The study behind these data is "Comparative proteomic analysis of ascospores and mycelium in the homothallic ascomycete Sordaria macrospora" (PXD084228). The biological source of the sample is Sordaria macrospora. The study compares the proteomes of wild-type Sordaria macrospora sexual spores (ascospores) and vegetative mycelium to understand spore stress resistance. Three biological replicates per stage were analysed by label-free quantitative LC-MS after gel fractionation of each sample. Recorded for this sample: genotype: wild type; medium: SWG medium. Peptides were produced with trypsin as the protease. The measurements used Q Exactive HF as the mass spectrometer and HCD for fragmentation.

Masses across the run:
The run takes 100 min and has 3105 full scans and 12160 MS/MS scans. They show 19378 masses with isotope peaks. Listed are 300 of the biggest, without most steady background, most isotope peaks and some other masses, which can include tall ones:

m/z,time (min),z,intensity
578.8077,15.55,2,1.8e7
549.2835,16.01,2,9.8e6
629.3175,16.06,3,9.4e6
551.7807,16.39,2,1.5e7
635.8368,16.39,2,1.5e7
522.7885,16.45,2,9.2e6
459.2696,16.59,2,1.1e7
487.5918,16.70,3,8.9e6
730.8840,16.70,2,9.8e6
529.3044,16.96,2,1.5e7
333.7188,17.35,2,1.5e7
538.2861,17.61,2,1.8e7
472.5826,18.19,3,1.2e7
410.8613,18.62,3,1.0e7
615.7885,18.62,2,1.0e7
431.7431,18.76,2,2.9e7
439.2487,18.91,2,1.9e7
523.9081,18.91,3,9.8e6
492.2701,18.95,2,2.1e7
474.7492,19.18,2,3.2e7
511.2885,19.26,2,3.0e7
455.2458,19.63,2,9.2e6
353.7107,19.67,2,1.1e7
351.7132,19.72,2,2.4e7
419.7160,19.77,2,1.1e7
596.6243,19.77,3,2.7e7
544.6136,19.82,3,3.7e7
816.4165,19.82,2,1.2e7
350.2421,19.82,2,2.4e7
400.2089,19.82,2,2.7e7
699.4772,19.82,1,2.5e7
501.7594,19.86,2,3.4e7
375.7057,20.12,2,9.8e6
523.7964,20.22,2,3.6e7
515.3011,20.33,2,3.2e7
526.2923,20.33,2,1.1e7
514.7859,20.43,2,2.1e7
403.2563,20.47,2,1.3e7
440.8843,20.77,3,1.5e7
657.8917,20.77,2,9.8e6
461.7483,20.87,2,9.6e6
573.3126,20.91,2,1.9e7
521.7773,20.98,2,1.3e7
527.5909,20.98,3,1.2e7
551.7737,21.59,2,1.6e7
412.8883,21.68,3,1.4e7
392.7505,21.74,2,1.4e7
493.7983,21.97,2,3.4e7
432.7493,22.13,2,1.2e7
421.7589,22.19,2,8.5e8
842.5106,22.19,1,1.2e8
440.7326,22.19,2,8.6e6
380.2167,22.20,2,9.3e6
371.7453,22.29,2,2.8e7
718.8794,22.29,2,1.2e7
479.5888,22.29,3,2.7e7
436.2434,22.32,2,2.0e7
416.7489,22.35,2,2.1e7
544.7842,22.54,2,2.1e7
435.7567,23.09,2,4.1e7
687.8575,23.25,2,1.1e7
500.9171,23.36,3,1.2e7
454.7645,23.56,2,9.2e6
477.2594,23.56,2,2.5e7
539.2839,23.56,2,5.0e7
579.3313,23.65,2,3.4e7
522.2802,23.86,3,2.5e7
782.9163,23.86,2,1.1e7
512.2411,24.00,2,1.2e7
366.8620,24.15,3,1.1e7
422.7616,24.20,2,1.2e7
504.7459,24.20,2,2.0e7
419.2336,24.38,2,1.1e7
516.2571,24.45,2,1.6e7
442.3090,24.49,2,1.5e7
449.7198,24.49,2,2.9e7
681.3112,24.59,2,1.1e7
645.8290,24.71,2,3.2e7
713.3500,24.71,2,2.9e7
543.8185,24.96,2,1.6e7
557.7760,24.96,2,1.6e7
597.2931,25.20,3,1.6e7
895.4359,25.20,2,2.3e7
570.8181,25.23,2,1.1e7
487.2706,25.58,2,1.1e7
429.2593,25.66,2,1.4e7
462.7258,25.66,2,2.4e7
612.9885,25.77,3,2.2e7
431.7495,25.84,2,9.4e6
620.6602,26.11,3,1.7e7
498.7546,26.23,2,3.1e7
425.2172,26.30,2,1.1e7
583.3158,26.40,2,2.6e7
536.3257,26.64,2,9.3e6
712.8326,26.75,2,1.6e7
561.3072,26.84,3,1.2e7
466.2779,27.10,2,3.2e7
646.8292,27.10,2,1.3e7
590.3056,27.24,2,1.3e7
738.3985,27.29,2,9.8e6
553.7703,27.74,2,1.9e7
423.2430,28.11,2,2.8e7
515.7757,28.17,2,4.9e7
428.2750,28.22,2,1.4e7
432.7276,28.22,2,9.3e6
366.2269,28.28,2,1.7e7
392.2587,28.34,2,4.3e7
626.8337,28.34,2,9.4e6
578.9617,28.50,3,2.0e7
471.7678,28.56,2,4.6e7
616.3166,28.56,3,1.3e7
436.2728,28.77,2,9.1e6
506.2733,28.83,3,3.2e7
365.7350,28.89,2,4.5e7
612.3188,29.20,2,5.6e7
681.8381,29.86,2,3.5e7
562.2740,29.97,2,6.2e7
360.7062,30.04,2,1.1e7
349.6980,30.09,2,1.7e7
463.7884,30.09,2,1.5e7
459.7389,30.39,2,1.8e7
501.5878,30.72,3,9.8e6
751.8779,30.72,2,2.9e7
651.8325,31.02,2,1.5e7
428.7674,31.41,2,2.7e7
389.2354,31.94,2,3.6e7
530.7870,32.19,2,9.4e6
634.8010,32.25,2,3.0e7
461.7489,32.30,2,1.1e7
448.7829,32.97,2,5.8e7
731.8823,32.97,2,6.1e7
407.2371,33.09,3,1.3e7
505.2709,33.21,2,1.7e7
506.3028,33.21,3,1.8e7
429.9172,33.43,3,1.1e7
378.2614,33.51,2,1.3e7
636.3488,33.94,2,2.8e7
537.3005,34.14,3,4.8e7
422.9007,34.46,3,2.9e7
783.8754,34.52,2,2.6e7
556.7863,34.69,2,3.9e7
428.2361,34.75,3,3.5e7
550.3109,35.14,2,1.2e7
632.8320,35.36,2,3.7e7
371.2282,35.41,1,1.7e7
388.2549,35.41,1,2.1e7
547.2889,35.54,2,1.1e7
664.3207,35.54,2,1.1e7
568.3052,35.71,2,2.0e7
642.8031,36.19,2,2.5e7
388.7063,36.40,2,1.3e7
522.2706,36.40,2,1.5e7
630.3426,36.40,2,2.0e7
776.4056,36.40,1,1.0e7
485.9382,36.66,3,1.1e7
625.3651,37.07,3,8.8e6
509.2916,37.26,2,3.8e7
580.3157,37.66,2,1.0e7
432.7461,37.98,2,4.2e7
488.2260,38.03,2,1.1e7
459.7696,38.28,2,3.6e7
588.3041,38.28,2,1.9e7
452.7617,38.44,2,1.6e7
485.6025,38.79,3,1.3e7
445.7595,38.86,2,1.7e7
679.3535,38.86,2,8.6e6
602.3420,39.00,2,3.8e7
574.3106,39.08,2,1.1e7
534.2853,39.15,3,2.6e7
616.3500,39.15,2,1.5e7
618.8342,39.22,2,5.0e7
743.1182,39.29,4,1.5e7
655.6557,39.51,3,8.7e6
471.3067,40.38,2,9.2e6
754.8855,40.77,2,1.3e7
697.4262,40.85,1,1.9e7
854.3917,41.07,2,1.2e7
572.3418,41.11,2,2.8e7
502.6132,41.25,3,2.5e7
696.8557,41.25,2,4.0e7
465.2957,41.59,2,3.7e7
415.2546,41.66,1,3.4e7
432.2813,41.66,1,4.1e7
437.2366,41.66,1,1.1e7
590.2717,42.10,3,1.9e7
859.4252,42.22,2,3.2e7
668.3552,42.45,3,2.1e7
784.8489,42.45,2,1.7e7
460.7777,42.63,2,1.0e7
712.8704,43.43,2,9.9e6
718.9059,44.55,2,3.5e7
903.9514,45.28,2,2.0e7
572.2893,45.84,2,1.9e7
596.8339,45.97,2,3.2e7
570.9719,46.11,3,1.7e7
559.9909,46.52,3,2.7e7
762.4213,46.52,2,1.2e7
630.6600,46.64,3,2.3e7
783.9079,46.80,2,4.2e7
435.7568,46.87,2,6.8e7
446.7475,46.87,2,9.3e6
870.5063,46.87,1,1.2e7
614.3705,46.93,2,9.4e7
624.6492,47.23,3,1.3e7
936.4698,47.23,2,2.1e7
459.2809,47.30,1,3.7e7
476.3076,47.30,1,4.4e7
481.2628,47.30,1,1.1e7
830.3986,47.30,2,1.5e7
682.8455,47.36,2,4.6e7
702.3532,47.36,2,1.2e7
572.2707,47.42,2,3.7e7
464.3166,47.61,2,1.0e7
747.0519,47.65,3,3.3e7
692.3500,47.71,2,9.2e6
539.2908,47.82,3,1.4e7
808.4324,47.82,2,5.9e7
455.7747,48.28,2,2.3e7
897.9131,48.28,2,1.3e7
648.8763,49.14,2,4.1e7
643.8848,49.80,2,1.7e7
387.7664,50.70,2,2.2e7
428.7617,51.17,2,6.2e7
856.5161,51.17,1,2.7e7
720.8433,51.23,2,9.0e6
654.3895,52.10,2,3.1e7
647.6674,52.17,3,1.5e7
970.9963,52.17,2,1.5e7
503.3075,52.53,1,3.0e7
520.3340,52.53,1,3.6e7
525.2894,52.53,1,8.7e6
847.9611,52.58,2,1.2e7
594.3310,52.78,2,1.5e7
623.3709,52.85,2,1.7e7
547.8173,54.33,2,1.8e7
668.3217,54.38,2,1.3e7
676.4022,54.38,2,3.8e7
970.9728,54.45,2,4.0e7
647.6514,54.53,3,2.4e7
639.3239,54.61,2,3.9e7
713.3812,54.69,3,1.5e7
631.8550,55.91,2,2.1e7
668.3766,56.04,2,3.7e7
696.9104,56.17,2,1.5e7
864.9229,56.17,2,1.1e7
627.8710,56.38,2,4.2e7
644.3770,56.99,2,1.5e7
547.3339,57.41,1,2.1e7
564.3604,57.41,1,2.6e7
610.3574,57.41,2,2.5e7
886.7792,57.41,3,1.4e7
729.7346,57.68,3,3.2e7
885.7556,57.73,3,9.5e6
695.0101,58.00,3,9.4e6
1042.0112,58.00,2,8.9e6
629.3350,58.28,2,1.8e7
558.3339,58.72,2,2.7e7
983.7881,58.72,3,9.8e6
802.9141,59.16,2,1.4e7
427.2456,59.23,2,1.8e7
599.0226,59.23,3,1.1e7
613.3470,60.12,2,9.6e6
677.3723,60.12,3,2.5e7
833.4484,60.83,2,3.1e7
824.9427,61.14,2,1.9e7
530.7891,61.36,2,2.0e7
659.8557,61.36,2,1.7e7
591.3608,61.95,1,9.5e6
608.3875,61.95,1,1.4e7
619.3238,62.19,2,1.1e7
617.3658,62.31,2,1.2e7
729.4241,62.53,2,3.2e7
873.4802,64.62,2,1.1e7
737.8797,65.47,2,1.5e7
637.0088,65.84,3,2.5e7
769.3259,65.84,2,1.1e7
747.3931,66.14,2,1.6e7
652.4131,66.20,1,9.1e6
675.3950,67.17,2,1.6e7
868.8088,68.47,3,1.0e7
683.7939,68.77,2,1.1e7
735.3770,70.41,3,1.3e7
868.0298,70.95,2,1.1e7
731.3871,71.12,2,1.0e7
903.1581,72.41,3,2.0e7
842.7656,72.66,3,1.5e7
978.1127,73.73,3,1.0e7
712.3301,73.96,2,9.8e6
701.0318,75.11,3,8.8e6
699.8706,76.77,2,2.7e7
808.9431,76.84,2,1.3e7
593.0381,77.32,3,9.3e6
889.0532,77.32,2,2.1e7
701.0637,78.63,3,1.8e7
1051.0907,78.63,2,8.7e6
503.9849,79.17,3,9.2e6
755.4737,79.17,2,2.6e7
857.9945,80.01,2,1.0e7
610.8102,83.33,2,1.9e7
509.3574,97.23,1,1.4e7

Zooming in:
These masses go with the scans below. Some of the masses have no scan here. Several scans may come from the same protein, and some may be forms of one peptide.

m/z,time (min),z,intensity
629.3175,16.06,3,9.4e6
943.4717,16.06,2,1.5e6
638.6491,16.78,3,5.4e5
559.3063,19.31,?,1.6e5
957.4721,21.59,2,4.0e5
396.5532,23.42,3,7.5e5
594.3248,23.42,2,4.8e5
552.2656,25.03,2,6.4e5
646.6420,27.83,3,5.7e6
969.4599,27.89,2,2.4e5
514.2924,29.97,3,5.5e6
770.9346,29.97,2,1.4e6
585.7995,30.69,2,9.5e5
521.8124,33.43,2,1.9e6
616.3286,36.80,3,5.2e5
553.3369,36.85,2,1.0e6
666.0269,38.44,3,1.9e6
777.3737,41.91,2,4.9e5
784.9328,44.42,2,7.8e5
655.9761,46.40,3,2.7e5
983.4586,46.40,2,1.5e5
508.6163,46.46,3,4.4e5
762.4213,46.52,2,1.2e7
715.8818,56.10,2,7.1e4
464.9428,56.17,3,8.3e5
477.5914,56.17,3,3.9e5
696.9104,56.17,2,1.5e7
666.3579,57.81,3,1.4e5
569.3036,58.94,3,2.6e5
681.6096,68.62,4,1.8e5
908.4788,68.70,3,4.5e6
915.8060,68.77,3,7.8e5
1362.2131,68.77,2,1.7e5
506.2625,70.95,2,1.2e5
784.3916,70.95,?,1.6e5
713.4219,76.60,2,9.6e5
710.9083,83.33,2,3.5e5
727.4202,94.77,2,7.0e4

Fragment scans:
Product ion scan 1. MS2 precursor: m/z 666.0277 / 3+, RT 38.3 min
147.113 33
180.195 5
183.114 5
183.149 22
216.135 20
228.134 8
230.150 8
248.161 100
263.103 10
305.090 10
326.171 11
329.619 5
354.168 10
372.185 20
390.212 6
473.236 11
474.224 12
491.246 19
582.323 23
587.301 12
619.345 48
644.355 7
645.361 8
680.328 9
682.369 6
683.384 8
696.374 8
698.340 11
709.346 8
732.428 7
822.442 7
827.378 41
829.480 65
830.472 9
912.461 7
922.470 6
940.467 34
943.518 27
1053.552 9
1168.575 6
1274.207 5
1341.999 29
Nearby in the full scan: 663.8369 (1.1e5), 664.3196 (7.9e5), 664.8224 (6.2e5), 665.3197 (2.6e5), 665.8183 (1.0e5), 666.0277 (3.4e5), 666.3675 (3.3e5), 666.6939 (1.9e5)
Peptide matches:
1) (-17.03)-QEISKEELLNPIKQDTK (prob. 99%)
From: Inorganic pyrophosphatase (SMACR_00229, A0A8S9A903)
Ions assigned: 147.113 y1 | 216.135 int SK | 228.134 int LN | 230.150 y2-H2O | 248.161 y2 | 326.171 a3 | 354.168 b3 | 473.236 y4-H2O | 474.224 y4-NH3 | 491.246 y4 | 582.323 int PIKQD | 619.345 y5 | 680.328 b6-H2O | 698.340 b6 | 732.428 y6 | 827.378 b7 | 829.480 y7 | 922.470 b8-H2O | 940.467 b8 | 943.518 y8 | 1053.552 b9

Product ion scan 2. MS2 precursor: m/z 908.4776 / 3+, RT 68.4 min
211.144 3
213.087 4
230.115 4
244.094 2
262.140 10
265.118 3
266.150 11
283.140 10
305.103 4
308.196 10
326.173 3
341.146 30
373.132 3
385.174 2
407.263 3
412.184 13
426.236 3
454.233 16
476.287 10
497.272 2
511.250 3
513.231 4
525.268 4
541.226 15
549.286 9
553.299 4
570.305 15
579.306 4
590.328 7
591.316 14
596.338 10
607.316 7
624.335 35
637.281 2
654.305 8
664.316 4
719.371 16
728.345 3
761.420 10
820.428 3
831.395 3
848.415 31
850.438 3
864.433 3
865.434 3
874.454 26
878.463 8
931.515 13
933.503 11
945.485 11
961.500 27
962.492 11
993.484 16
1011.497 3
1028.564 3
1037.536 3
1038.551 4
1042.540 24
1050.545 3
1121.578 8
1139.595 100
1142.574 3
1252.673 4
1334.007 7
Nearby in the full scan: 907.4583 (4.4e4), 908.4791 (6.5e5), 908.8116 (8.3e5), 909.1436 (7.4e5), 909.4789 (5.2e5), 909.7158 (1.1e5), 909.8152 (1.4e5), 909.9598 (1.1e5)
Peptide matches:
1) VAPDQLPPLPANEELPPAPIDSSIDK (prob. 90%)
From: Inorganic pyrophosphatase (SMACR_00229, A0A8S9A903)
Ions assigned: 211.144 int LP | 213.087 int PD | 244.094 int DQ | 262.140 y2 | 266.150 int PPA | 283.140 int PAN | 308.196 int LPP | 326.173 int PID | 341.146 int PDQ | 373.132 int NEE | 412.184 int APDQ | 476.287 int PPLPA | 511.250 b5 | 541.226 int PANEE | 549.286 y5 | 570.305 y11++ | 590.328 int PPLPAN | 591.316 int PPAPID | 596.338 a6 | 607.316 b6-NH3 | 624.335 b6 | 654.305 int PANEEL | 664.316 y6 | 848.415 y16++ | 874.454 y8 | 931.515 b9 | 945.485 y9 | 1028.564 b10 | 1042.540 y10 | 1050.545 y20++ | 1121.578 y11-H2O | 1139.595 y11 | 1252.673 y12

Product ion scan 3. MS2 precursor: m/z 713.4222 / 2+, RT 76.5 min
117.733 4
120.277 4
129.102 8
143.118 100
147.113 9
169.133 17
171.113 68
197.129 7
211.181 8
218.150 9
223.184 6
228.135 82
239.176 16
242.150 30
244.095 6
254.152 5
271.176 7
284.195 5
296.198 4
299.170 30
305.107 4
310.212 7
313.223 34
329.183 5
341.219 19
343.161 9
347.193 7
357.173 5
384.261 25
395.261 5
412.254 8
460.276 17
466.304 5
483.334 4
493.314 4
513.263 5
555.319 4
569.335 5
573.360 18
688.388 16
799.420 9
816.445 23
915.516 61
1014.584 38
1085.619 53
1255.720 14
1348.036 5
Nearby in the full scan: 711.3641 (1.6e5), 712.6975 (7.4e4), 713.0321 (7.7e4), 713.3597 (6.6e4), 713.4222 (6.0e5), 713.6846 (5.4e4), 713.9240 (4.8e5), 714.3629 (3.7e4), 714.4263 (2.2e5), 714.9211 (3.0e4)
Peptide matches:
1) GIGLAVVQDLLEAK (prob. 99%)
From: Uncharacterized protein (SMACR_05462, A0A8S8ZMA1)
Ions assigned: 129.102 y1-H2O | 143.118 a2 | 147.113 y1 | 171.113 b2 | 218.150 y2 | 228.135 b3 | 242.150 int GLA | 244.095 int QD | 284.195 int IGL | 313.223 a4 | 329.183 y3-H2O | 341.219 b4 | 343.161 int VQD | 347.193 y3 | 384.261 a5 | 412.254 b5 | 460.276 y4 | 493.314 b6-H2O | 573.360 y5 | 688.388 y6 | 799.420 y7-NH3 | 816.445 y7 | 915.516 y8 | 1014.584 y9 | 1085.619 y10 | 1255.720 y12

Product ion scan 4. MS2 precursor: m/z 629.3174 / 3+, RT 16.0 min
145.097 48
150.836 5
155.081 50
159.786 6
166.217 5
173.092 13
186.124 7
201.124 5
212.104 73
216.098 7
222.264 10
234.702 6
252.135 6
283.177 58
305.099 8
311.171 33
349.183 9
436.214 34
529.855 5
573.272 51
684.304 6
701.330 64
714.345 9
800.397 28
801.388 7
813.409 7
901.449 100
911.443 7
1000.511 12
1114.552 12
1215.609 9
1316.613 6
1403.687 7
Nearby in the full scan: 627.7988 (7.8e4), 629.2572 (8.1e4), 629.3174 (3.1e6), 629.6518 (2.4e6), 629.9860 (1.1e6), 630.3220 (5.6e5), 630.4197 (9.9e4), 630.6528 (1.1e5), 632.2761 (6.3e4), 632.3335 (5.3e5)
Peptide matches:
1) TAPGGVSTTNVTVQHSSSR (prob. 99%)
From: Inorganic pyrophosphatase (SMACR_00229, A0A8S9A903)
Ions assigned: 145.097 a2 | 155.081 b2-H2O | 173.092 b2 | 201.124 int VT | 212.104 int PGG | 216.098 int TN | 252.135 b3-H2O | 311.171 int PGGV | 349.183 y3 | 436.214 y4 | 573.272 y5 | 684.304 y6-NH3 | 701.330 y6 | 800.397 y7 | 901.449 y8 | 1000.511 y9 | 1114.552 y10 | 1215.609 y11 | 1403.687 y13

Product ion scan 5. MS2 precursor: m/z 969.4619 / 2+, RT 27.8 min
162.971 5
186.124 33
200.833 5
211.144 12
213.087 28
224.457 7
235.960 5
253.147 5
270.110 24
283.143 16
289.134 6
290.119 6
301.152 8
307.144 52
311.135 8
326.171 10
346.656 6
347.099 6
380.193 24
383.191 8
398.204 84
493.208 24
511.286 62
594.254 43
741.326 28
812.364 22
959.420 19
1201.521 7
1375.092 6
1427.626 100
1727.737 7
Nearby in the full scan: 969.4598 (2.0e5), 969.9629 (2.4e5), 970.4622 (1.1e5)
Peptide matches:
1) IPDGKPENQFAFTGEC(+57.02)K (prob. 99%)
From: Inorganic pyrophosphatase (SMACR_00229, A0A8S9A903)
Ions assigned: 186.124 int GK | 211.144 b2 | 213.087 int PD | 270.110 int PDG | 289.134 y2-H2O | 290.119 y2-NH3 | 301.152 int DGK | 307.144 y2 | 326.171 b3 | 347.099 int GEC(+57.02) | 383.191 b4 | 398.204 int PDGK | 493.208 y4 | 511.286 b5 | 594.254 y5 | 741.326 y6 | 812.364 y7 | 959.420 y8 | 1201.521 y10 | 1427.626 y12

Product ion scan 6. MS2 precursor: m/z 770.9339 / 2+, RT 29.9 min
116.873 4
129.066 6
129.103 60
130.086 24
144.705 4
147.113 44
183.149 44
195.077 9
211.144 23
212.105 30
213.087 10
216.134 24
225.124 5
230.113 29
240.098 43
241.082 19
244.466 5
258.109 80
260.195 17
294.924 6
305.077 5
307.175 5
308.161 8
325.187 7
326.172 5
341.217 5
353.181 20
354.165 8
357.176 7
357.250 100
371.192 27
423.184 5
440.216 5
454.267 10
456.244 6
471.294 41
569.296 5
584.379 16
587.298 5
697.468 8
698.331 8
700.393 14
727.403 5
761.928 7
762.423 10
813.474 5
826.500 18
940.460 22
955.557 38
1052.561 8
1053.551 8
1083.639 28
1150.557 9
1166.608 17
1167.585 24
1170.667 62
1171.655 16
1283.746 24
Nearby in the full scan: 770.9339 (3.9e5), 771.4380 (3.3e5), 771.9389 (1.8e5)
Peptide matches:
1) QEISKEELLNPIK (prob. 99%)
From: Inorganic pyrophosphatase (SMACR_00229, A0A8S9A903)
Ions assigned: 129.103 y1-H2O | 130.086 y1-NH3 | 147.113 y1 | 183.149 int PI-CO | 211.144 int PI | 212.105 int NP | 216.134 int SK | 230.113 a2 | 240.098 b2-H2O | 241.082 b2-NH3 | 258.109 b2 | 260.195 y2 | 325.187 int LNP | 341.217 int LLN | 353.181 b3-H2O | 354.165 b3-NH3 | 357.250 y3 | 371.192 b3 | 440.216 b4-H2O | 454.267 y4-NH3 | 471.294 y4 | 569.296 b5-NH3 | 584.379 y5 | 697.468 y6 | 698.331 b6-NH3 | 761.928 precursor-H2O++ | 762.423 precursor-NH3++ | 826.500 y7 | 940.460 b8-NH3 | 955.557 y8 | 1052.561 b9-H2O | 1053.551 b9-NH3 | 1083.639 y9 | 1166.608 b10-H2O | 1167.585 b10-NH3 | 1170.667 y10 | 1283.746 y11

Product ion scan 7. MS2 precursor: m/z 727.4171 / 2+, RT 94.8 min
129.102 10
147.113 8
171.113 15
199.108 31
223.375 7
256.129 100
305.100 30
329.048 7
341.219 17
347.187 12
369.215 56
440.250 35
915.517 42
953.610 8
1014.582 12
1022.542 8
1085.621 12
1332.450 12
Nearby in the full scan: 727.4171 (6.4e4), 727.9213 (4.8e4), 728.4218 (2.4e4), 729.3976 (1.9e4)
Against scan 3, the neutral mass is about 27.99 Da heavier. Shared peaks include that scan's y1, y8, y9 and y10. Moved by the same mass: scan 3's b2 to 199.108, b3 to 256.129, b4 to 369.215, b5 to 440.250.
Peptide matches:
1) (+27.99)-GIGLAVVQDLLEAK (prob. 90%)
From: Uncharacterized protein (SMACR_05462, A0A8S8ZMA1)
Ions assigned: 129.102 y1-H2O | 147.113 y1 | 171.113 a2 | 199.108 b2 | 256.129 b3 | 341.219 a4 | 369.215 b4 | 440.250 b5 | 915.517 y8 | 1014.582 y9 | 1085.621 y10

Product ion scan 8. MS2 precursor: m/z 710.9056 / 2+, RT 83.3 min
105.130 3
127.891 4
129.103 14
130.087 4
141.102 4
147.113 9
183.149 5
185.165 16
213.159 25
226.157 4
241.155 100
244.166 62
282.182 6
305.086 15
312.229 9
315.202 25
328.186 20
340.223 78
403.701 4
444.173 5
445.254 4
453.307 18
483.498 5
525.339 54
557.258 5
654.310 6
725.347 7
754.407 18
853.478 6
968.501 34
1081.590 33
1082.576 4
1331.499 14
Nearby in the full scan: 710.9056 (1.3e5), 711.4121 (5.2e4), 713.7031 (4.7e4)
Peptide matches:
1) (+27.99)-VIVIDVNDPLAPK (prob. 90%)
From: Inorganic pyrophosphatase (SMACR_00229, A0A8S9A903)
Ions assigned: 129.103 y1-H2O | 130.087 y1-NH3 | 147.113 y1 | 213.159 a2 | 226.157 y2-H2O | 241.155 b2 | 244.166 y2 | 282.182 int PLA | 312.229 a3 | 315.202 y3 | 328.186 int VID | 340.223 b3 | 444.173 int DVND | 453.307 b4 | 525.339 y5 | 754.407 y7 | 853.478 y8 | 968.501 y9 | 1081.590 y10

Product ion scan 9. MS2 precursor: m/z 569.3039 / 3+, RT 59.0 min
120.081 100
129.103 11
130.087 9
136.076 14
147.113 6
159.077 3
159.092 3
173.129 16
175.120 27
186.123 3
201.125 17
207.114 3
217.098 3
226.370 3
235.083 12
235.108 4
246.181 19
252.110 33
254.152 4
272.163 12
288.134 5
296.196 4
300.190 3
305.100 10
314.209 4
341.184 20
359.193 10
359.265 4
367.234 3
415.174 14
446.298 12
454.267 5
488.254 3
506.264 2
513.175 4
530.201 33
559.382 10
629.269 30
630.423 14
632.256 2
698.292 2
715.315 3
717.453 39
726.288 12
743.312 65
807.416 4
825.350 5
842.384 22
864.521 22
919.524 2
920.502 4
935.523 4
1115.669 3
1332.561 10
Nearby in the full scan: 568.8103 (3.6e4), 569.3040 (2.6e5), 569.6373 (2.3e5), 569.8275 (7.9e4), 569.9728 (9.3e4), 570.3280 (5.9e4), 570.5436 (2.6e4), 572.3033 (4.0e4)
Peptide matches:
1) NHYDVNVFSALSIVK (prob. 99%)
From: Uncharacterized protein (SMACR_05462, A0A8S8ZMA1)
Ions assigned: 120.081 imm F | 129.103 y1-H2O | 130.087 y1-NH3 | 136.076 imm Y | 147.113 y1 | 159.077 int SA | 173.129 int LS-CO | 201.125 int LS | 207.114 int FS-CO | 217.098 int FS-H2O | 235.083 b2-NH3 | 235.108 int FS | 246.181 y2 | 252.110 b2 | 254.152 int SAL-H2O | 272.163 int SAL | 296.196 int LSI-H2O | 300.190 int SIV | 314.209 int LSI | 359.193 int SALS | 359.265 y3 | 415.174 b3 | 446.298 y4 | 513.175 b4-NH3 | 530.201 b4 | 559.382 y5 | 629.269 b5 | 630.423 y6 | 715.315 a6 | 717.453 y7 | 726.288 b6-NH3 | 743.312 b6 | 825.350 b7-NH3 | 842.384 b7 | 864.521 y8

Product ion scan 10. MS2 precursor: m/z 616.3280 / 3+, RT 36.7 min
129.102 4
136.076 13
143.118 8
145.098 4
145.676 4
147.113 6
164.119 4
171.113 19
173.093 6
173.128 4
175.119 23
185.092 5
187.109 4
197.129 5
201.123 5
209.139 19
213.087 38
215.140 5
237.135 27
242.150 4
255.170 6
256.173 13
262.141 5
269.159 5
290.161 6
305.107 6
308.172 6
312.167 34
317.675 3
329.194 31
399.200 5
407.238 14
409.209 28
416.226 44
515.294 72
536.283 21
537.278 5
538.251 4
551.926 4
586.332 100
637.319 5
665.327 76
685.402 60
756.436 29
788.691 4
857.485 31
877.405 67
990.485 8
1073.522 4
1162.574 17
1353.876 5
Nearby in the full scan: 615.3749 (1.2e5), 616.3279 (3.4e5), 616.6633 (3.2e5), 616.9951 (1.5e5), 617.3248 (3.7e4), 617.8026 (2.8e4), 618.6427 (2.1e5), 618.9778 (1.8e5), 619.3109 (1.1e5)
Peptide matches:
1) HVAVEEPDITAVAVSPGR (prob. 99%)
From: Uncharacterized protein (SMACR_05462, A0A8S8ZMA1)
Ions assigned: 143.118 int VA-CO | 145.098 int TA-CO | 171.113 int VA | 173.093 int TA | 175.119 y1 | 185.092 int SP | 187.109 int VS | 197.129 int IT-H2O | 209.139 a2 | 213.087 int PD | 215.140 int IT | 237.135 b2 | 242.150 int AVA | 290.161 b3-H2O | 308.172 b3 | 312.167 y3-NH3 | 329.194 y3 | 399.200 y4-NH3 | 407.238 b4 | 416.226 y4 | 515.294 y5 | 536.283 b5 | 586.332 y6 | 665.327 b6 | 685.402 y7 | 756.436 y8 | 857.485 y9 | 877.405 b8 | 990.485 b9 | 1073.522 b10-H2O | 1162.574 b11

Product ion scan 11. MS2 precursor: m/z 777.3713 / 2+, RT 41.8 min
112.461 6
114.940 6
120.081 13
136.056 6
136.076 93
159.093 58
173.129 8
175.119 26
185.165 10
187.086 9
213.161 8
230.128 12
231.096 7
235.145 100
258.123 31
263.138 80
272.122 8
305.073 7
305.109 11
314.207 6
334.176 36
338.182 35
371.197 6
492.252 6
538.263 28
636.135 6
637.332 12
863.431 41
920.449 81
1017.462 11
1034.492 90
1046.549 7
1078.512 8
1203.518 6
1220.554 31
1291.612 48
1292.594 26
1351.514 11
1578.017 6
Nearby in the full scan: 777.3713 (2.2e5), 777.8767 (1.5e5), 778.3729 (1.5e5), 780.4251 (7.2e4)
Peptide matches:
1) YVAWNGPEVAEYR (prob. 99%)
From: Uncharacterized protein (SMACR_05462, A0A8S8ZMA1)
Ions assigned: 136.076 imm Y | 159.093 imm W | 175.119 y1 | 230.128 int AW-CO | 235.145 a2 | 258.123 int AW | 263.138 b2 | 334.176 b3 | 338.182 y2 | 538.263 y4 | 637.332 y5 | 863.431 y7 | 920.449 y8 | 1017.462 y9-NH3 | 1034.492 y9 | 1291.612 y11

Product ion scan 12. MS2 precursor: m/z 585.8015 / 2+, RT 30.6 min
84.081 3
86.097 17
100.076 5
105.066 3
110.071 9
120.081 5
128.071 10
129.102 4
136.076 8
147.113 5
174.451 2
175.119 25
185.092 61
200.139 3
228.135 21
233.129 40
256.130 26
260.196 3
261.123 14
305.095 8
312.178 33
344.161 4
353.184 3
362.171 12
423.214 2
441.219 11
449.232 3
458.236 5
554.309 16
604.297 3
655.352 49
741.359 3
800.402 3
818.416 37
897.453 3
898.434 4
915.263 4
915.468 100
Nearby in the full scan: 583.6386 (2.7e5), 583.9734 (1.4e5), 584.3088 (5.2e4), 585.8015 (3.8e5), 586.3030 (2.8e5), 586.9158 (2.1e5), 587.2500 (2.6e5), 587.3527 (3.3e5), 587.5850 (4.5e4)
Peptide matches:
1) (+27.99)-VGAPYTLEHR (prob. 90%)
From: Inorganic pyrophosphatase (SMACR_00229, A0A8S9A903)
Ions assigned: 86.097 imm L/I | 100.076 a1 | 110.071 imm H | 128.071 b1 | 136.076 imm Y | 175.119 y1 | 185.092 b2 | 228.135 a3 | 233.129 int PY-CO | 256.130 b3 | 261.123 int PY | 312.178 y2 | 344.161 int PYT-H2O | 353.184 b4 | 362.171 int PYT | 423.214 y3-H2O | 441.219 y3 | 449.232 y7-H2O++ | 458.236 y7++ | 554.309 y4 | 604.297 int PYTLE | 655.352 y5 | 741.359 int PYTLEH | 800.402 y6-H2O | 818.416 y6 | 897.453 y7-H2O | 898.434 y7-NH3 | 915.468 y7

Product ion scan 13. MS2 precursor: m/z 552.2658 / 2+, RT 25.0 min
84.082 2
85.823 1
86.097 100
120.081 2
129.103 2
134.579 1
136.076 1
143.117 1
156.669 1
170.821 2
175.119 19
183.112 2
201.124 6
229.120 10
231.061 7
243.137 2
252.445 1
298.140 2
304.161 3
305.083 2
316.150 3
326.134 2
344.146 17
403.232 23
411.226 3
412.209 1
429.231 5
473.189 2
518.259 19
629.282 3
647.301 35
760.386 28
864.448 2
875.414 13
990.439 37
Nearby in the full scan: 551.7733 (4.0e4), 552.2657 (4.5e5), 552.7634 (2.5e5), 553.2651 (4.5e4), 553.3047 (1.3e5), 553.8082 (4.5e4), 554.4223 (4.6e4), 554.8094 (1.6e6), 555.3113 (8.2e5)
Peptide matches:
1) LN(+0.98)DIEDVER (prob. 99%)
From: Inorganic pyrophosphatase (SMACR_00229, A0A8S9A903)
Ions assigned: 86.097 imm L/I | 175.119 y1 | 201.124 a2 | 229.120 b2 | 231.061 int N(+0.98)D | 243.137 int IE | 304.161 y2 | 316.150 a3 | 326.134 b3-H2O | 344.146 b3 | 403.232 y3 | 473.189 int N(+0.98)DIE | 518.259 y4 | 647.301 y5 | 760.386 y6 | 875.414 y7 | 990.439 y8

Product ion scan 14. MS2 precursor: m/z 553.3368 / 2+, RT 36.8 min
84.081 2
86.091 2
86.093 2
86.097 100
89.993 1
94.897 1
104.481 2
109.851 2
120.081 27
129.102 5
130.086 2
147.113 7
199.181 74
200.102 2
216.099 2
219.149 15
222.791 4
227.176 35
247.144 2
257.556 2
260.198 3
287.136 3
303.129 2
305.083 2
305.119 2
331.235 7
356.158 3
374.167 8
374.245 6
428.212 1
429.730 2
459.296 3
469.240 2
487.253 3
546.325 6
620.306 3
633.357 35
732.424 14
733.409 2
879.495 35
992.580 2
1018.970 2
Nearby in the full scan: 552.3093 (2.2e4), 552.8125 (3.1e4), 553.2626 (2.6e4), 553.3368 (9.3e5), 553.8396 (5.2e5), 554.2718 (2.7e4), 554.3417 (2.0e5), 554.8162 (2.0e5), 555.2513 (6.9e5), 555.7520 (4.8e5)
Peptide matches:
1) IIFVSSGAAIK (prob. 99%)
From: Uncharacterized protein (SMACR_05462, A0A8S8ZMA1)
Ions assigned: 84.081 imm K-NH3 | 86.097 imm L/I | 120.081 imm F | 129.102 y1-H2O | 130.086 y1-NH3 | 147.113 y1 | 199.181 a2 | 200.102 int GAA | 216.099 int SGA | 219.149 int FV-CO | 227.176 b2 | 247.144 int FV | 260.198 y2 | 287.136 int SGAA | 303.129 int SSGA | 331.235 y3 | 374.245 b3 | 459.296 y5 | 546.325 y6 | 633.357 y7 | 732.424 y8 | 879.495 y9 | 992.580 y10

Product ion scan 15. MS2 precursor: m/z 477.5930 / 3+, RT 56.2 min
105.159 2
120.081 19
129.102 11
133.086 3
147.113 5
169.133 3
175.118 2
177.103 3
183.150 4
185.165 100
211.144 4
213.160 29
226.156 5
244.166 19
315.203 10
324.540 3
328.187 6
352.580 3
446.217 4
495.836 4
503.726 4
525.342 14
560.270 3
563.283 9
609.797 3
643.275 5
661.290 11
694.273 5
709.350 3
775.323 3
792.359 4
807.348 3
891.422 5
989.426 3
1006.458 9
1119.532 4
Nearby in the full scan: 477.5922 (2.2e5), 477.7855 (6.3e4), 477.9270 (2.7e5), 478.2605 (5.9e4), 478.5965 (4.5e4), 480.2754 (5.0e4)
Against scan 8, the neutral mass is about 9.96 Da heavier. The peaks in common include scan 8's y1, y2, y3 and y5.
Peptide matches:
1) VIVIDVNDPLAPK, carrying a calcium ion in place of two protons (+37.947 Da) at an undetermined site (prob. 90%)
From: Inorganic pyrophosphatase (SMACR_00229, A0A8S9A903)
Ions assigned: 129.102 y1-H2O | 147.113 y1 | 183.150 int PL-CO | 185.165 a2 | 211.144 int PL | 213.160 b2 | 226.156 y2-H2O | 244.166 y2 | 315.203 y3 | 328.187 int VID | 446.217 y8++ | 503.726 y9++ | 525.342 y5 | 560.270 y10++ | 609.797 y11++ | 661.290 y6-NH3 | 775.323 y7-NH3 | 792.359 y7 | 891.422 y8 | 989.426 y9-NH3 | 1006.458 y9 | 1119.532 y10

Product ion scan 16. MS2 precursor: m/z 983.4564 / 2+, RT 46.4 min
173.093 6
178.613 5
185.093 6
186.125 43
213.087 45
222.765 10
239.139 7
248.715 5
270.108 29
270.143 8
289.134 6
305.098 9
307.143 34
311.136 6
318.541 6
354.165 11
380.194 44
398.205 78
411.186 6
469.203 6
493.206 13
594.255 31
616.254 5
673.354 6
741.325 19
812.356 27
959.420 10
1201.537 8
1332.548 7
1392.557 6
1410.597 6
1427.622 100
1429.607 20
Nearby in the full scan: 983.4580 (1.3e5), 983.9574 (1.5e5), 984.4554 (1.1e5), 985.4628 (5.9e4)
Relative to scan 5, this peptide measures about 27.99 Da heavier. The peaks in common include scan 5's y2, y4, y5, y6, y7, y8, y10 and y12. Shifted by that mass: that scan's b2 to 239.139, b3 to 354.165, b4 to 411.186.
Peptide matches:
1) (+27.99)-IPDGKPENQFAFTGEC(+57.02)K (prob. 90%)
From: Inorganic pyrophosphatase (SMACR_00229, A0A8S9A903)
Ions assigned: 185.093 int PD-CO | 186.125 int GK | 213.087 int PD | 239.139 b2 | 270.108 int PDG | 289.134 y2-H2O | 307.143 y2 | 354.165 b3 | 398.205 int PDGK | 411.186 b4 | 469.203 int PENQ | 493.206 y4 | 594.255 y5 | 741.325 y6 | 812.356 y7 | 959.420 y8 | 1201.537 y10 | 1410.597 y12-NH3 | 1427.622 y12

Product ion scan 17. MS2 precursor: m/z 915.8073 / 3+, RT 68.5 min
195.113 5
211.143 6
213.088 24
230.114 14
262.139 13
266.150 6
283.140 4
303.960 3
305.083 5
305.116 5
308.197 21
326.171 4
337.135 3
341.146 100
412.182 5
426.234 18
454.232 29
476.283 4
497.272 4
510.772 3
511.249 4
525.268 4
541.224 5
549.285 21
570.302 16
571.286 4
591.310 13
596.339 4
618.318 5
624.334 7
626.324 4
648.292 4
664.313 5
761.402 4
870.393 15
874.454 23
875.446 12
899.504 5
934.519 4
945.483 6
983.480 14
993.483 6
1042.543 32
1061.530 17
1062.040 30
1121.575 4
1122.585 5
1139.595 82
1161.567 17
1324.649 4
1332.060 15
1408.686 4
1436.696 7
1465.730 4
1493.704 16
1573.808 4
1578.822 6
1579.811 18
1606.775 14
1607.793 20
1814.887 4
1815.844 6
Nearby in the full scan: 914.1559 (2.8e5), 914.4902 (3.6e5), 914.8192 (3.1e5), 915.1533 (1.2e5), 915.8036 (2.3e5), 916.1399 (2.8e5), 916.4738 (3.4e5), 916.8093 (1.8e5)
Peptide matches:
1) VAPDQLPPLPANEELPPAPIDSSIDK plus a sodium ion in place of a proton (+21.982 Da), site not determined (prob. 40%)
2) anything else (prob. 60%)
From: Inorganic pyrophosphatase (SMACR_00229, A0A8S9A903), if the peptide is right
Ions assigned: 262.139 y2 | 266.150 int PPA | 283.140 int PAN | 308.197 int LPP | 326.171 int PID | 341.146 int PDQ | 412.182 int APDQ | 454.232 int PDQL | 476.283 int PPLPA | 511.249 b5 | 549.285 y5 | 570.302 y11++ | 591.310 int PPAPID | 596.339 a6 | 618.318 y12-NH3++ | 624.334 b6 | 664.313 y6 | 874.454 y8 | 945.483 y9 | 1042.543 y10 | 1061.530 y20++ | 1062.040 y20++ 13C | 1121.575 y11-H2O | 1122.585 y11-NH3 | 1139.595 y11 | 1465.730 a14 | 1493.704 b14 | 1814.887 y17

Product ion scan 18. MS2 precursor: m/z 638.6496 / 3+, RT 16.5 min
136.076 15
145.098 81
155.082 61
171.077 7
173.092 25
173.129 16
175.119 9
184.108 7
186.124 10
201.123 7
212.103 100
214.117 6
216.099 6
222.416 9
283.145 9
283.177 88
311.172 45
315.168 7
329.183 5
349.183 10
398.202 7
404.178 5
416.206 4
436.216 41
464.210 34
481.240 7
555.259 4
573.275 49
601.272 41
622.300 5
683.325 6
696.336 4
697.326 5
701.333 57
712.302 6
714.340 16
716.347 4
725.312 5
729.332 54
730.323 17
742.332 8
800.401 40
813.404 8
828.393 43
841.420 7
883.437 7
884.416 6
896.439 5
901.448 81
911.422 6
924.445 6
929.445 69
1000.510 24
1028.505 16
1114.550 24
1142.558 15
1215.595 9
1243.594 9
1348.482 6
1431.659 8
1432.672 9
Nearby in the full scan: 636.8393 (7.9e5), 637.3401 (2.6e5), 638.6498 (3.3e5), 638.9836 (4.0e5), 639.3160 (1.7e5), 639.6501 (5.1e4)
Peptide matches:
1) TAPGGVSTTNVTVQHS(+27.99)SSR (prob. 40%)
2) TAPGGVSTTNVT(+27.99)VQHSSSR (prob. 10%)
3) TAPGGVS(+27.99)TTNVTVQHSSSR (prob. 10%)
4) TAPGGVSTT(+27.99)NVTVQHSSSR (prob. 10%)
5) anything else (prob. 30%)
Same sequence; the site is what is uncertain.
From: Inorganic pyrophosphatase (SMACR_00229, A0A8S9A903), if the peptide is right
Ions assigned (first sequence): 145.098 a2 | 155.082 b2-H2O | 173.092 b2 | 175.119 y1 | 212.103 int PGG | 214.117 int GGV | 311.172 int PGGV | 315.168 int TNV | 329.183 int TVQ | 349.183 y3 | 398.202 int PGGVS | 404.178 int STTN | 464.210 y4 | 601.272 y5 | 622.300 y11++ | 712.302 y6-NH3 | 716.347 y13++ | 729.332 y6 | 828.393 y7 | 911.422 y8-H2O | 929.445 y8 | 1028.505 y9 | 1142.558 y10 | 1243.594 y11 | 1431.659 y13 | 1432.672 y13 13C

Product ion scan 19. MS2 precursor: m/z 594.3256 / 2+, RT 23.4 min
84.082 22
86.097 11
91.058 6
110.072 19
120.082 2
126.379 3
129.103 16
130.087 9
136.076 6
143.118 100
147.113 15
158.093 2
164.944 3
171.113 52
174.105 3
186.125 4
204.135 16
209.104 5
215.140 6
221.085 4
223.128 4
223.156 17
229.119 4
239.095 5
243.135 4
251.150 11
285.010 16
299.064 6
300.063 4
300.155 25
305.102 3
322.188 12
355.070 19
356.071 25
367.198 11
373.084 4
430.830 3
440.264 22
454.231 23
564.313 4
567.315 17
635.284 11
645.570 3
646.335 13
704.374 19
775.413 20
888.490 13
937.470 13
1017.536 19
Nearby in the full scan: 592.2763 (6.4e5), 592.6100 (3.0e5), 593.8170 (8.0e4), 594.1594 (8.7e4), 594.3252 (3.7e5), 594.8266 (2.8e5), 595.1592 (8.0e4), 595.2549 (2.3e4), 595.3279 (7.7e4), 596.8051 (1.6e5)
Peptide matches:
1) AVELAHLSYGK (prob. 99%)
From: Uncharacterized protein (SMACR_05462, A0A8S8ZMA1)
Ions assigned: 84.082 imm K-NH3 | 86.097 imm L/I | 110.072 imm H | 129.103 y1-H2O | 130.087 y1-NH3 | 136.076 imm Y | 143.118 a2 | 147.113 y1 | 171.113 b2 | 186.125 y2-H2O | 204.135 y2 | 209.104 int AH | 215.140 int EL-CO | 223.156 int HL-CO | 229.119 int VE | 243.135 int EL | 251.150 int HL | 300.155 b3 | 322.188 int LAH | 367.198 y3 | 454.231 y4 | 567.315 y5 | 704.374 y6 | 775.413 y7 | 888.490 y8 | 1017.536 y9

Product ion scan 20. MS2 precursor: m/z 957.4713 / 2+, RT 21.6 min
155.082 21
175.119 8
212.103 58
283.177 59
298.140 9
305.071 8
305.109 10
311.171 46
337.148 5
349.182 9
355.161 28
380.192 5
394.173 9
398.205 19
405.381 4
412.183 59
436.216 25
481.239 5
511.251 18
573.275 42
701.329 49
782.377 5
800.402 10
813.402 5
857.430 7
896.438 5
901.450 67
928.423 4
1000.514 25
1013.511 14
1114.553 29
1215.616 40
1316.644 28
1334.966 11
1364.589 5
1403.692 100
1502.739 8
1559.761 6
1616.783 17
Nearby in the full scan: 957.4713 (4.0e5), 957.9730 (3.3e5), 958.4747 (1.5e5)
Against scan 4, this peptide measures about 28.00 Da heavier. The peaks in common include scan 4's y4, y5, y6, y7, y8, y9, y11 and y13.
Peptide matches:
1) (+27.99)-TAPGGVSTTNVTVQHSSSR (prob. 90%)
From: Inorganic pyrophosphatase (SMACR_00229, A0A8S9A903)
Ions assigned: 155.082 int PG | 175.119 y1 | 212.103 int PGG | 298.140 b3 | 311.171 int PGGV | 337.148 b4-H2O | 349.182 y3 | 355.161 b4 | 394.173 b5-H2O | 398.205 int PGGVS | 412.183 b5 | 436.216 y4 | 511.251 b6 | 573.275 y5 | 701.329 y6 | 782.377 b9-H2O | 800.402 y7 | 857.430 y17++ | 901.450 y8 | 1000.514 y9 | 1114.553 b12 | 1215.616 y11 | 1316.644 y12 | 1403.692 y13 | 1502.739 y14 | 1559.761 y15 | 1616.783 y16

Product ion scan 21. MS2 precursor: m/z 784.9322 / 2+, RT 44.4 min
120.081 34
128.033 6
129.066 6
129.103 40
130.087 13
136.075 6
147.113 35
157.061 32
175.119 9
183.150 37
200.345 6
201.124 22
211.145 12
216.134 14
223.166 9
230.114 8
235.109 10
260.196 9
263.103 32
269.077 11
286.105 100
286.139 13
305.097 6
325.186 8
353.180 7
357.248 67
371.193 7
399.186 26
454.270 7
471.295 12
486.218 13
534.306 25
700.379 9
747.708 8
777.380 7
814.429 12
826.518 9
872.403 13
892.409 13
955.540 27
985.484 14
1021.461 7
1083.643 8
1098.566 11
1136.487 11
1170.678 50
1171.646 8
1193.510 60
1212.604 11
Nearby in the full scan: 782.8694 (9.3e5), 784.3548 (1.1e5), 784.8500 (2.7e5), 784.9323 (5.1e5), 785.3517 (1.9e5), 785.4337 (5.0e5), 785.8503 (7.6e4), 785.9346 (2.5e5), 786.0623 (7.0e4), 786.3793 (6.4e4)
Compared with scan 6, the neutral mass is about 28.00 Da heavier. The peaks in common include that scan's y1, y2, y3, y4, y7, y8, y9 and y10. Shifted by that mass: that scan's b2 to 286.105, b3 to 399.186.
Peptide matches:
1) (+27.99)-QEISKEELLNPIK (prob. 90%)
From: Inorganic pyrophosphatase (SMACR_00229, A0A8S9A903)
Ions assigned: 129.066 a1 | 129.103 y1-H2O | 130.087 y1-NH3 | 147.113 y1 | 157.061 b1 | 183.150 int PI-CO | 201.124 int IS | 211.145 int PI | 216.134 int SK | 260.196 y2 | 269.077 b2-NH3 | 286.105 b2 | 325.186 int LNP | 357.248 y3 | 371.193 a3 | 399.186 b3 | 454.270 y4-NH3 | 471.295 y4 | 486.218 b4 | 826.518 y7 | 872.403 b7 | 955.540 y8 | 985.484 b8 | 1083.643 y9 | 1098.566 b9 | 1170.678 y10 | 1212.604 b10

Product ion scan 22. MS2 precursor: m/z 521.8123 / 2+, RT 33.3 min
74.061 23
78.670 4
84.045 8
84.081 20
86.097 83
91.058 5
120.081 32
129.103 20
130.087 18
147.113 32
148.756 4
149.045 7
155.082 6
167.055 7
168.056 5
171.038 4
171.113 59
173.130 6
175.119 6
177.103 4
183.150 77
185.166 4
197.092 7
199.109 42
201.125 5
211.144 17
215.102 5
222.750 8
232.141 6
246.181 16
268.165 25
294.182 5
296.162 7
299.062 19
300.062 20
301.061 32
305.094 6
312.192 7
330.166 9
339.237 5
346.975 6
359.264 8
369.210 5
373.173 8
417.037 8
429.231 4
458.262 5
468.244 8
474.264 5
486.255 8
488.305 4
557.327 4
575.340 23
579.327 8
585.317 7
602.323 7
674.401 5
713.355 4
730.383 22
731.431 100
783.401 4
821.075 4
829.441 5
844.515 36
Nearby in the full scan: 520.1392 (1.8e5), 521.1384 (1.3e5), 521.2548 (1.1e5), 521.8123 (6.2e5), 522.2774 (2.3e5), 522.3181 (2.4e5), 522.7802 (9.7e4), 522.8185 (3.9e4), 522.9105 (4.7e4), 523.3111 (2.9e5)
Peptide matches:
1) TPIGVSELVK (prob. 99%)
From: Uncharacterized protein (SMACR_05462, A0A8S8ZMA1)
Ions assigned: 74.061 a1 | 84.045 imm E-H2O | 84.081 imm K-NH3 | 86.097 imm L/I | 129.103 y1-H2O | 130.087 y1-NH3 | 147.113 y1 | 171.113 a2 | 183.150 int PI-CO | 199.109 b2 | 211.144 int PI | 246.181 y2 | 268.165 int PIG | 294.182 b3-H2O | 312.192 b3 | 330.166 int SEL | 359.264 y3 | 369.210 b4 | 373.173 int GVSE | 429.231 int VSEL | 488.305 y4 | 557.327 y5-H2O | 575.340 y5 | 674.401 y6 | 731.431 y7 | 844.515 y8

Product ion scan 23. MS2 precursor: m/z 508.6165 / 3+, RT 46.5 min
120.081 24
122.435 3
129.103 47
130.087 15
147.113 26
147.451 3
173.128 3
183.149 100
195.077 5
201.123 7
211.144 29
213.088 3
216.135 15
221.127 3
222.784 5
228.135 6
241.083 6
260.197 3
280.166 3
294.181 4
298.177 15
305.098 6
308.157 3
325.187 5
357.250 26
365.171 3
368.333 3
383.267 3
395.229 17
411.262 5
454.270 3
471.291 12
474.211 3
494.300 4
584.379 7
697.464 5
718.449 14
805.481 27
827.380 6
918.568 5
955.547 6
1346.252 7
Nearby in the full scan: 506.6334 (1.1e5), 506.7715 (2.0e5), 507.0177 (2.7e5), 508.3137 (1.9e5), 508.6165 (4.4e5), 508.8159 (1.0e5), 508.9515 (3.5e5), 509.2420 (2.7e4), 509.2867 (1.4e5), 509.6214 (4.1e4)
Against scan 6, this peptide measures about 17.03 Da lighter. Shared peaks include that scan's y1, y2, y3, y4, y5, y6 and y8. Moved by the same mass: scan 6's b2 to 241.083.
Peptide matches:
1) (-17.03)-QEISKEELLNPIK (prob. 99%)
From: Inorganic pyrophosphatase (SMACR_00229, A0A8S9A903)
Ions assigned: 129.103 y1-H2O | 130.087 y1-NH3 | 147.113 y1 | 213.088 a2 | 241.083 b2 | 260.197 y2 | 325.187 int LNP | 357.250 y3 | 454.270 y4-NH3 | 471.291 y4 | 584.379 y5 | 697.464 y6 | 827.380 b7 | 955.547 y8

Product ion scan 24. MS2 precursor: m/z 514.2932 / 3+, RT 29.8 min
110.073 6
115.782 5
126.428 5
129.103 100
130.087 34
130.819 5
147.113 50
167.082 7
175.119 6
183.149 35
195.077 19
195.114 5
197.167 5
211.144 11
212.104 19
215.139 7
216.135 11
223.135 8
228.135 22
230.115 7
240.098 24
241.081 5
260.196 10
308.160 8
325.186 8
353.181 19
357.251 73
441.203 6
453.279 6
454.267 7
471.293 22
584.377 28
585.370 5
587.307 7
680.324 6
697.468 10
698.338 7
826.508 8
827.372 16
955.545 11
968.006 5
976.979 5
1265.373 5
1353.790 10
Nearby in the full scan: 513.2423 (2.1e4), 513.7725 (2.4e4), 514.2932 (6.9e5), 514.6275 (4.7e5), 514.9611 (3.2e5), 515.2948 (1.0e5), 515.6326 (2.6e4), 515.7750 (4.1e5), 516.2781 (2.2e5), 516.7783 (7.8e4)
The same neutral mass as scan 6, at another charge and at about the same time. Shared peaks include that scan's y1, y2, y3, y4, y5, y6, y7 and y8.
Peptide matches:
1) QEISKEELLNPIK (prob. 99%)
From: Inorganic pyrophosphatase (SMACR_00229, A0A8S9A903)
Ions assigned: 129.103 y1-H2O | 130.087 y1-NH3 | 147.113 y1 | 183.149 int PI-CO | 211.144 int PI | 212.104 int NP | 216.135 int SK | 228.135 int LN | 230.115 a2 | 240.098 b2-H2O | 241.081 b2-NH3 | 260.196 y2 | 325.186 int LNP | 353.181 b3-H2O | 357.251 y3 | 441.203 b4-NH3 | 453.279 y4-H2O | 454.267 y4-NH3 | 471.293 y4 | 584.377 y5 | 697.468 y6 | 698.338 b6-NH3 | 826.508 y7 | 827.372 b7-NH3 | 955.545 y8

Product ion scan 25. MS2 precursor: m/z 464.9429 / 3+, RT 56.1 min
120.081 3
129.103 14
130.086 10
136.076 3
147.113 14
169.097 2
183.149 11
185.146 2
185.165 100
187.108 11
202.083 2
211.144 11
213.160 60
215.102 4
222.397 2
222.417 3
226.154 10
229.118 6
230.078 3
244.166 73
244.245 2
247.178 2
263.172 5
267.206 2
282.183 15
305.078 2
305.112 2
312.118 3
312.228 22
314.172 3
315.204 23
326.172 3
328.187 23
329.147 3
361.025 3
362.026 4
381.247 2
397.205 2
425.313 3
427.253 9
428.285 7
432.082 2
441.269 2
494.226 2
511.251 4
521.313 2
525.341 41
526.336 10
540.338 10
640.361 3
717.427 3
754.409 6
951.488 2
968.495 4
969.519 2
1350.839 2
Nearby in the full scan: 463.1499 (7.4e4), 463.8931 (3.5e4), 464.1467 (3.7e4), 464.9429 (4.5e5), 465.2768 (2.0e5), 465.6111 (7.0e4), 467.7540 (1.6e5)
Compared with scan 8, the neutral mass is about 27.99 Da lighter. Recurring here: scan 8's y1, y2, y3, y5, y7 and y9. Moved by the same mass: scan 8's b2 to 213.160, b3 to 312.228, b4 to 425.313.
Peptide matches:
1) VIVIDVNDPLAPK (prob. 99%)
From: Inorganic pyrophosphatase (SMACR_00229, A0A8S9A903)
Ions assigned: 129.103 y1-H2O | 130.086 y1-NH3 | 147.113 y1 | 169.097 int AP | 183.149 int PL-CO | 185.165 a2 | 187.108 int DV-CO | 202.083 int ND-CO | 211.144 int PL | 213.160 b2 | 215.102 int DV | 226.154 y2-H2O | 229.118 int ID | 230.078 int ND | 244.166 y2 | 263.172 y5++ | 282.183 int PLA | 312.228 b3 | 315.204 y3 | 326.172 int DPL | 328.187 int VID | 329.147 int DVN | 397.205 int DPLA | 425.313 b4 | 427.253 int VIDV | 428.285 y4 | 441.269 int IVID | 525.341 y5 | 540.338 b5 | 640.361 y6 | 754.409 y7 | 951.488 y9-NH3 | 968.495 y9

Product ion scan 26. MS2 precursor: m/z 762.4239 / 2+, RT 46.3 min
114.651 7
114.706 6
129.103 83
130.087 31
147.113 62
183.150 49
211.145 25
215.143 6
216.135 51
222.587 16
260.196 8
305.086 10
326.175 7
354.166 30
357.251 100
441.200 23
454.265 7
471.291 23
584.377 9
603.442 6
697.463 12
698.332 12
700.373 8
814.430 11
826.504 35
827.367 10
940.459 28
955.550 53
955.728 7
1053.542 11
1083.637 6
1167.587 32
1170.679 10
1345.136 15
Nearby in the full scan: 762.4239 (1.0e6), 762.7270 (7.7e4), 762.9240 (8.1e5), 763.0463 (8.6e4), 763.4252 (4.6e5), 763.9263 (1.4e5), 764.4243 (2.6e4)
The same neutral mass as scan 23, in a different charge state and at about the same time. Recurring here: scan 23's b7, y1, y2, y3, y4, y5, y6 and y8.
Peptide matches:
1) (-17.03)-QEISKEELLNPIK (prob. 99%)
From: Inorganic pyrophosphatase (SMACR_00229, A0A8S9A903)
Ions assigned: 129.103 y1-H2O | 130.087 y1-NH3 | 147.113 y1 | 183.150 int PI-CO | 211.145 int PI | 216.135 int SK | 260.196 y2 | 326.175 a3 | 354.166 b3 | 357.251 y3 | 441.200 b4 | 454.265 y4-NH3 | 471.291 y4 | 584.377 y5 | 697.463 y6 | 698.332 b6 | 826.504 y7 | 827.367 b7 | 940.459 b8 | 955.550 y8 | 1053.542 b9 | 1083.637 y9 | 1167.587 b10 | 1170.679 y10

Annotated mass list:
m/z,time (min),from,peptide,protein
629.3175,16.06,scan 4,TAPGGVSTTNVTVQHSSSR,Inorganic pyrophosphatase (A0A8S9A903)
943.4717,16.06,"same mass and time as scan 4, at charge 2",TAPGGVSTTNVTVQHSSSR,Inorganic pyrophosphatase (A0A8S9A903)
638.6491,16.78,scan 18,TAPGGVSTTNVTVQHS(+27.99)SSR (only a guess),"Inorganic pyrophosphatase (A0A8S9A903), if the peptide is right"
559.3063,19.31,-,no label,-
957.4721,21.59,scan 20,(+27.99)-TAPGGVSTTNVTVQHSSSR,Inorganic pyrophosphatase (A0A8S9A903)
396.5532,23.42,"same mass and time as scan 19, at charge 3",AVELAHLSYGK,Uncharacterized protein (A0A8S8ZMA1)
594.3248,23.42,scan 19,AVELAHLSYGK,Uncharacterized protein (A0A8S8ZMA1)
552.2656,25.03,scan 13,LN(+0.98)DIEDVER,Inorganic pyrophosphatase (A0A8S9A903)
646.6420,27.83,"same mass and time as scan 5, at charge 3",IPDGKPENQFAFTGEC(+57.02)K,Inorganic pyrophosphatase (A0A8S9A903)
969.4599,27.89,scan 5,IPDGKPENQFAFTGEC(+57.02)K,Inorganic pyrophosphatase (A0A8S9A903)
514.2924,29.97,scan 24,QEISKEELLNPIK,Inorganic pyrophosphatase (A0A8S9A903)
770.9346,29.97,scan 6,QEISKEELLNPIK,Inorganic pyrophosphatase (A0A8S9A903)
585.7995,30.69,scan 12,(+27.99)-VGAPYTLEHR,Inorganic pyrophosphatase (A0A8S9A903)
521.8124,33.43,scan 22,TPIGVSELVK,Uncharacterized protein (A0A8S8ZMA1)
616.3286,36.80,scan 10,HVAVEEPDITAVAVSPGR,Uncharacterized protein (A0A8S8ZMA1)
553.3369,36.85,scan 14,IIFVSSGAAIK,Uncharacterized protein (A0A8S8ZMA1)
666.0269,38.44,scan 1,(-17.03)-QEISKEELLNPIKQDTK,Inorganic pyrophosphatase (A0A8S9A903)
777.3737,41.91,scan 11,YVAWNGPEVAEYR,Uncharacterized protein (A0A8S8ZMA1)
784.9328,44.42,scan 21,(+27.99)-QEISKEELLNPIK,Inorganic pyrophosphatase (A0A8S9A903)
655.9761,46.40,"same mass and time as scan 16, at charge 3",(+27.99)-IPDGKPENQFAFTGEC(+57.02)K,Inorganic pyrophosphatase (A0A8S9A903)
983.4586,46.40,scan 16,(+27.99)-IPDGKPENQFAFTGEC(+57.02)K,Inorganic pyrophosphatase (A0A8S9A903)
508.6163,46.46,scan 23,(-17.03)-QEISKEELLNPIK,Inorganic pyrophosphatase (A0A8S9A903)
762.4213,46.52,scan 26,(-17.03)-QEISKEELLNPIK,Inorganic pyrophosphatase (A0A8S9A903)
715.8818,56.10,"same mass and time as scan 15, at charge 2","VIVIDVNDPLAPK and a calcium ion in place of two protons (+37.947 Da), position not fixed by the fragments",Inorganic pyrophosphatase (A0A8S9A903)
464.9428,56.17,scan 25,VIVIDVNDPLAPK,Inorganic pyrophosphatase (A0A8S9A903)
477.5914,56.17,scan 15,"VIVIDVNDPLAPK plus a calcium ion in place of two protons (+37.947 Da), site not determined",Inorganic pyrophosphatase (A0A8S9A903)
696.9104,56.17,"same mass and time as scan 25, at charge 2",VIVIDVNDPLAPK,Inorganic pyrophosphatase (A0A8S9A903)
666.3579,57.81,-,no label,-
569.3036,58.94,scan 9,NHYDVNVFSALSIVK,Uncharacterized protein (A0A8S8ZMA1)
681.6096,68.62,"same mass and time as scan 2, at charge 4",VAPDQLPPLPANEELPPAPIDSSIDK,Inorganic pyrophosphatase (A0A8S9A903)
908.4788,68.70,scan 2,VAPDQLPPLPANEELPPAPIDSSIDK,Inorganic pyrophosphatase (A0A8S9A903)
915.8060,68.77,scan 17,VAPDQLPPLPANEELPPAPIDSSIDK with a sodium ion in place of a proton (+21.982 Da); the site is not settled (only a guess),"Inorganic pyrophosphatase (A0A8S9A903), if the peptide is right"
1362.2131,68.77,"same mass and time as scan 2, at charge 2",VAPDQLPPLPANEELPPAPIDSSIDK,Inorganic pyrophosphatase (A0A8S9A903)
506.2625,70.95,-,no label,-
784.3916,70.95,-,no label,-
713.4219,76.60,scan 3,GIGLAVVQDLLEAK,Uncharacterized protein (A0A8S8ZMA1)
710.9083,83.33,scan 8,(+27.99)-VIVIDVNDPLAPK,Inorganic pyrophosphatase (A0A8S9A903)
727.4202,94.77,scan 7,(+27.99)-GIGLAVVQDLLEAK,Uncharacterized protein (A0A8S8ZMA1)

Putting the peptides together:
- Scans 1, 2, 4, 5, 6, 8, 12, 13, 15, 16, 20, 21, 23, 24, 25 and 26: 8 peptides of Inorganic pyrophosphatase (SMACR_00229, A0A8S9A903). These scans cover residues 99-108, 149-165, 247-268, 286-302 and 326-370 of its 379 residues. Scans 17 and 18 may belong here too.
- Scans 3, 7, 9, 10, 11, 14, 19 and 22: 7 peptides of Uncharacterized protein (SMACR_05462, A0A8S8ZMA1). These scans cover residues 117-130, 139-148, 170-180, 207-221, 234-244, 265-282 and 341-353 of its 356 residues.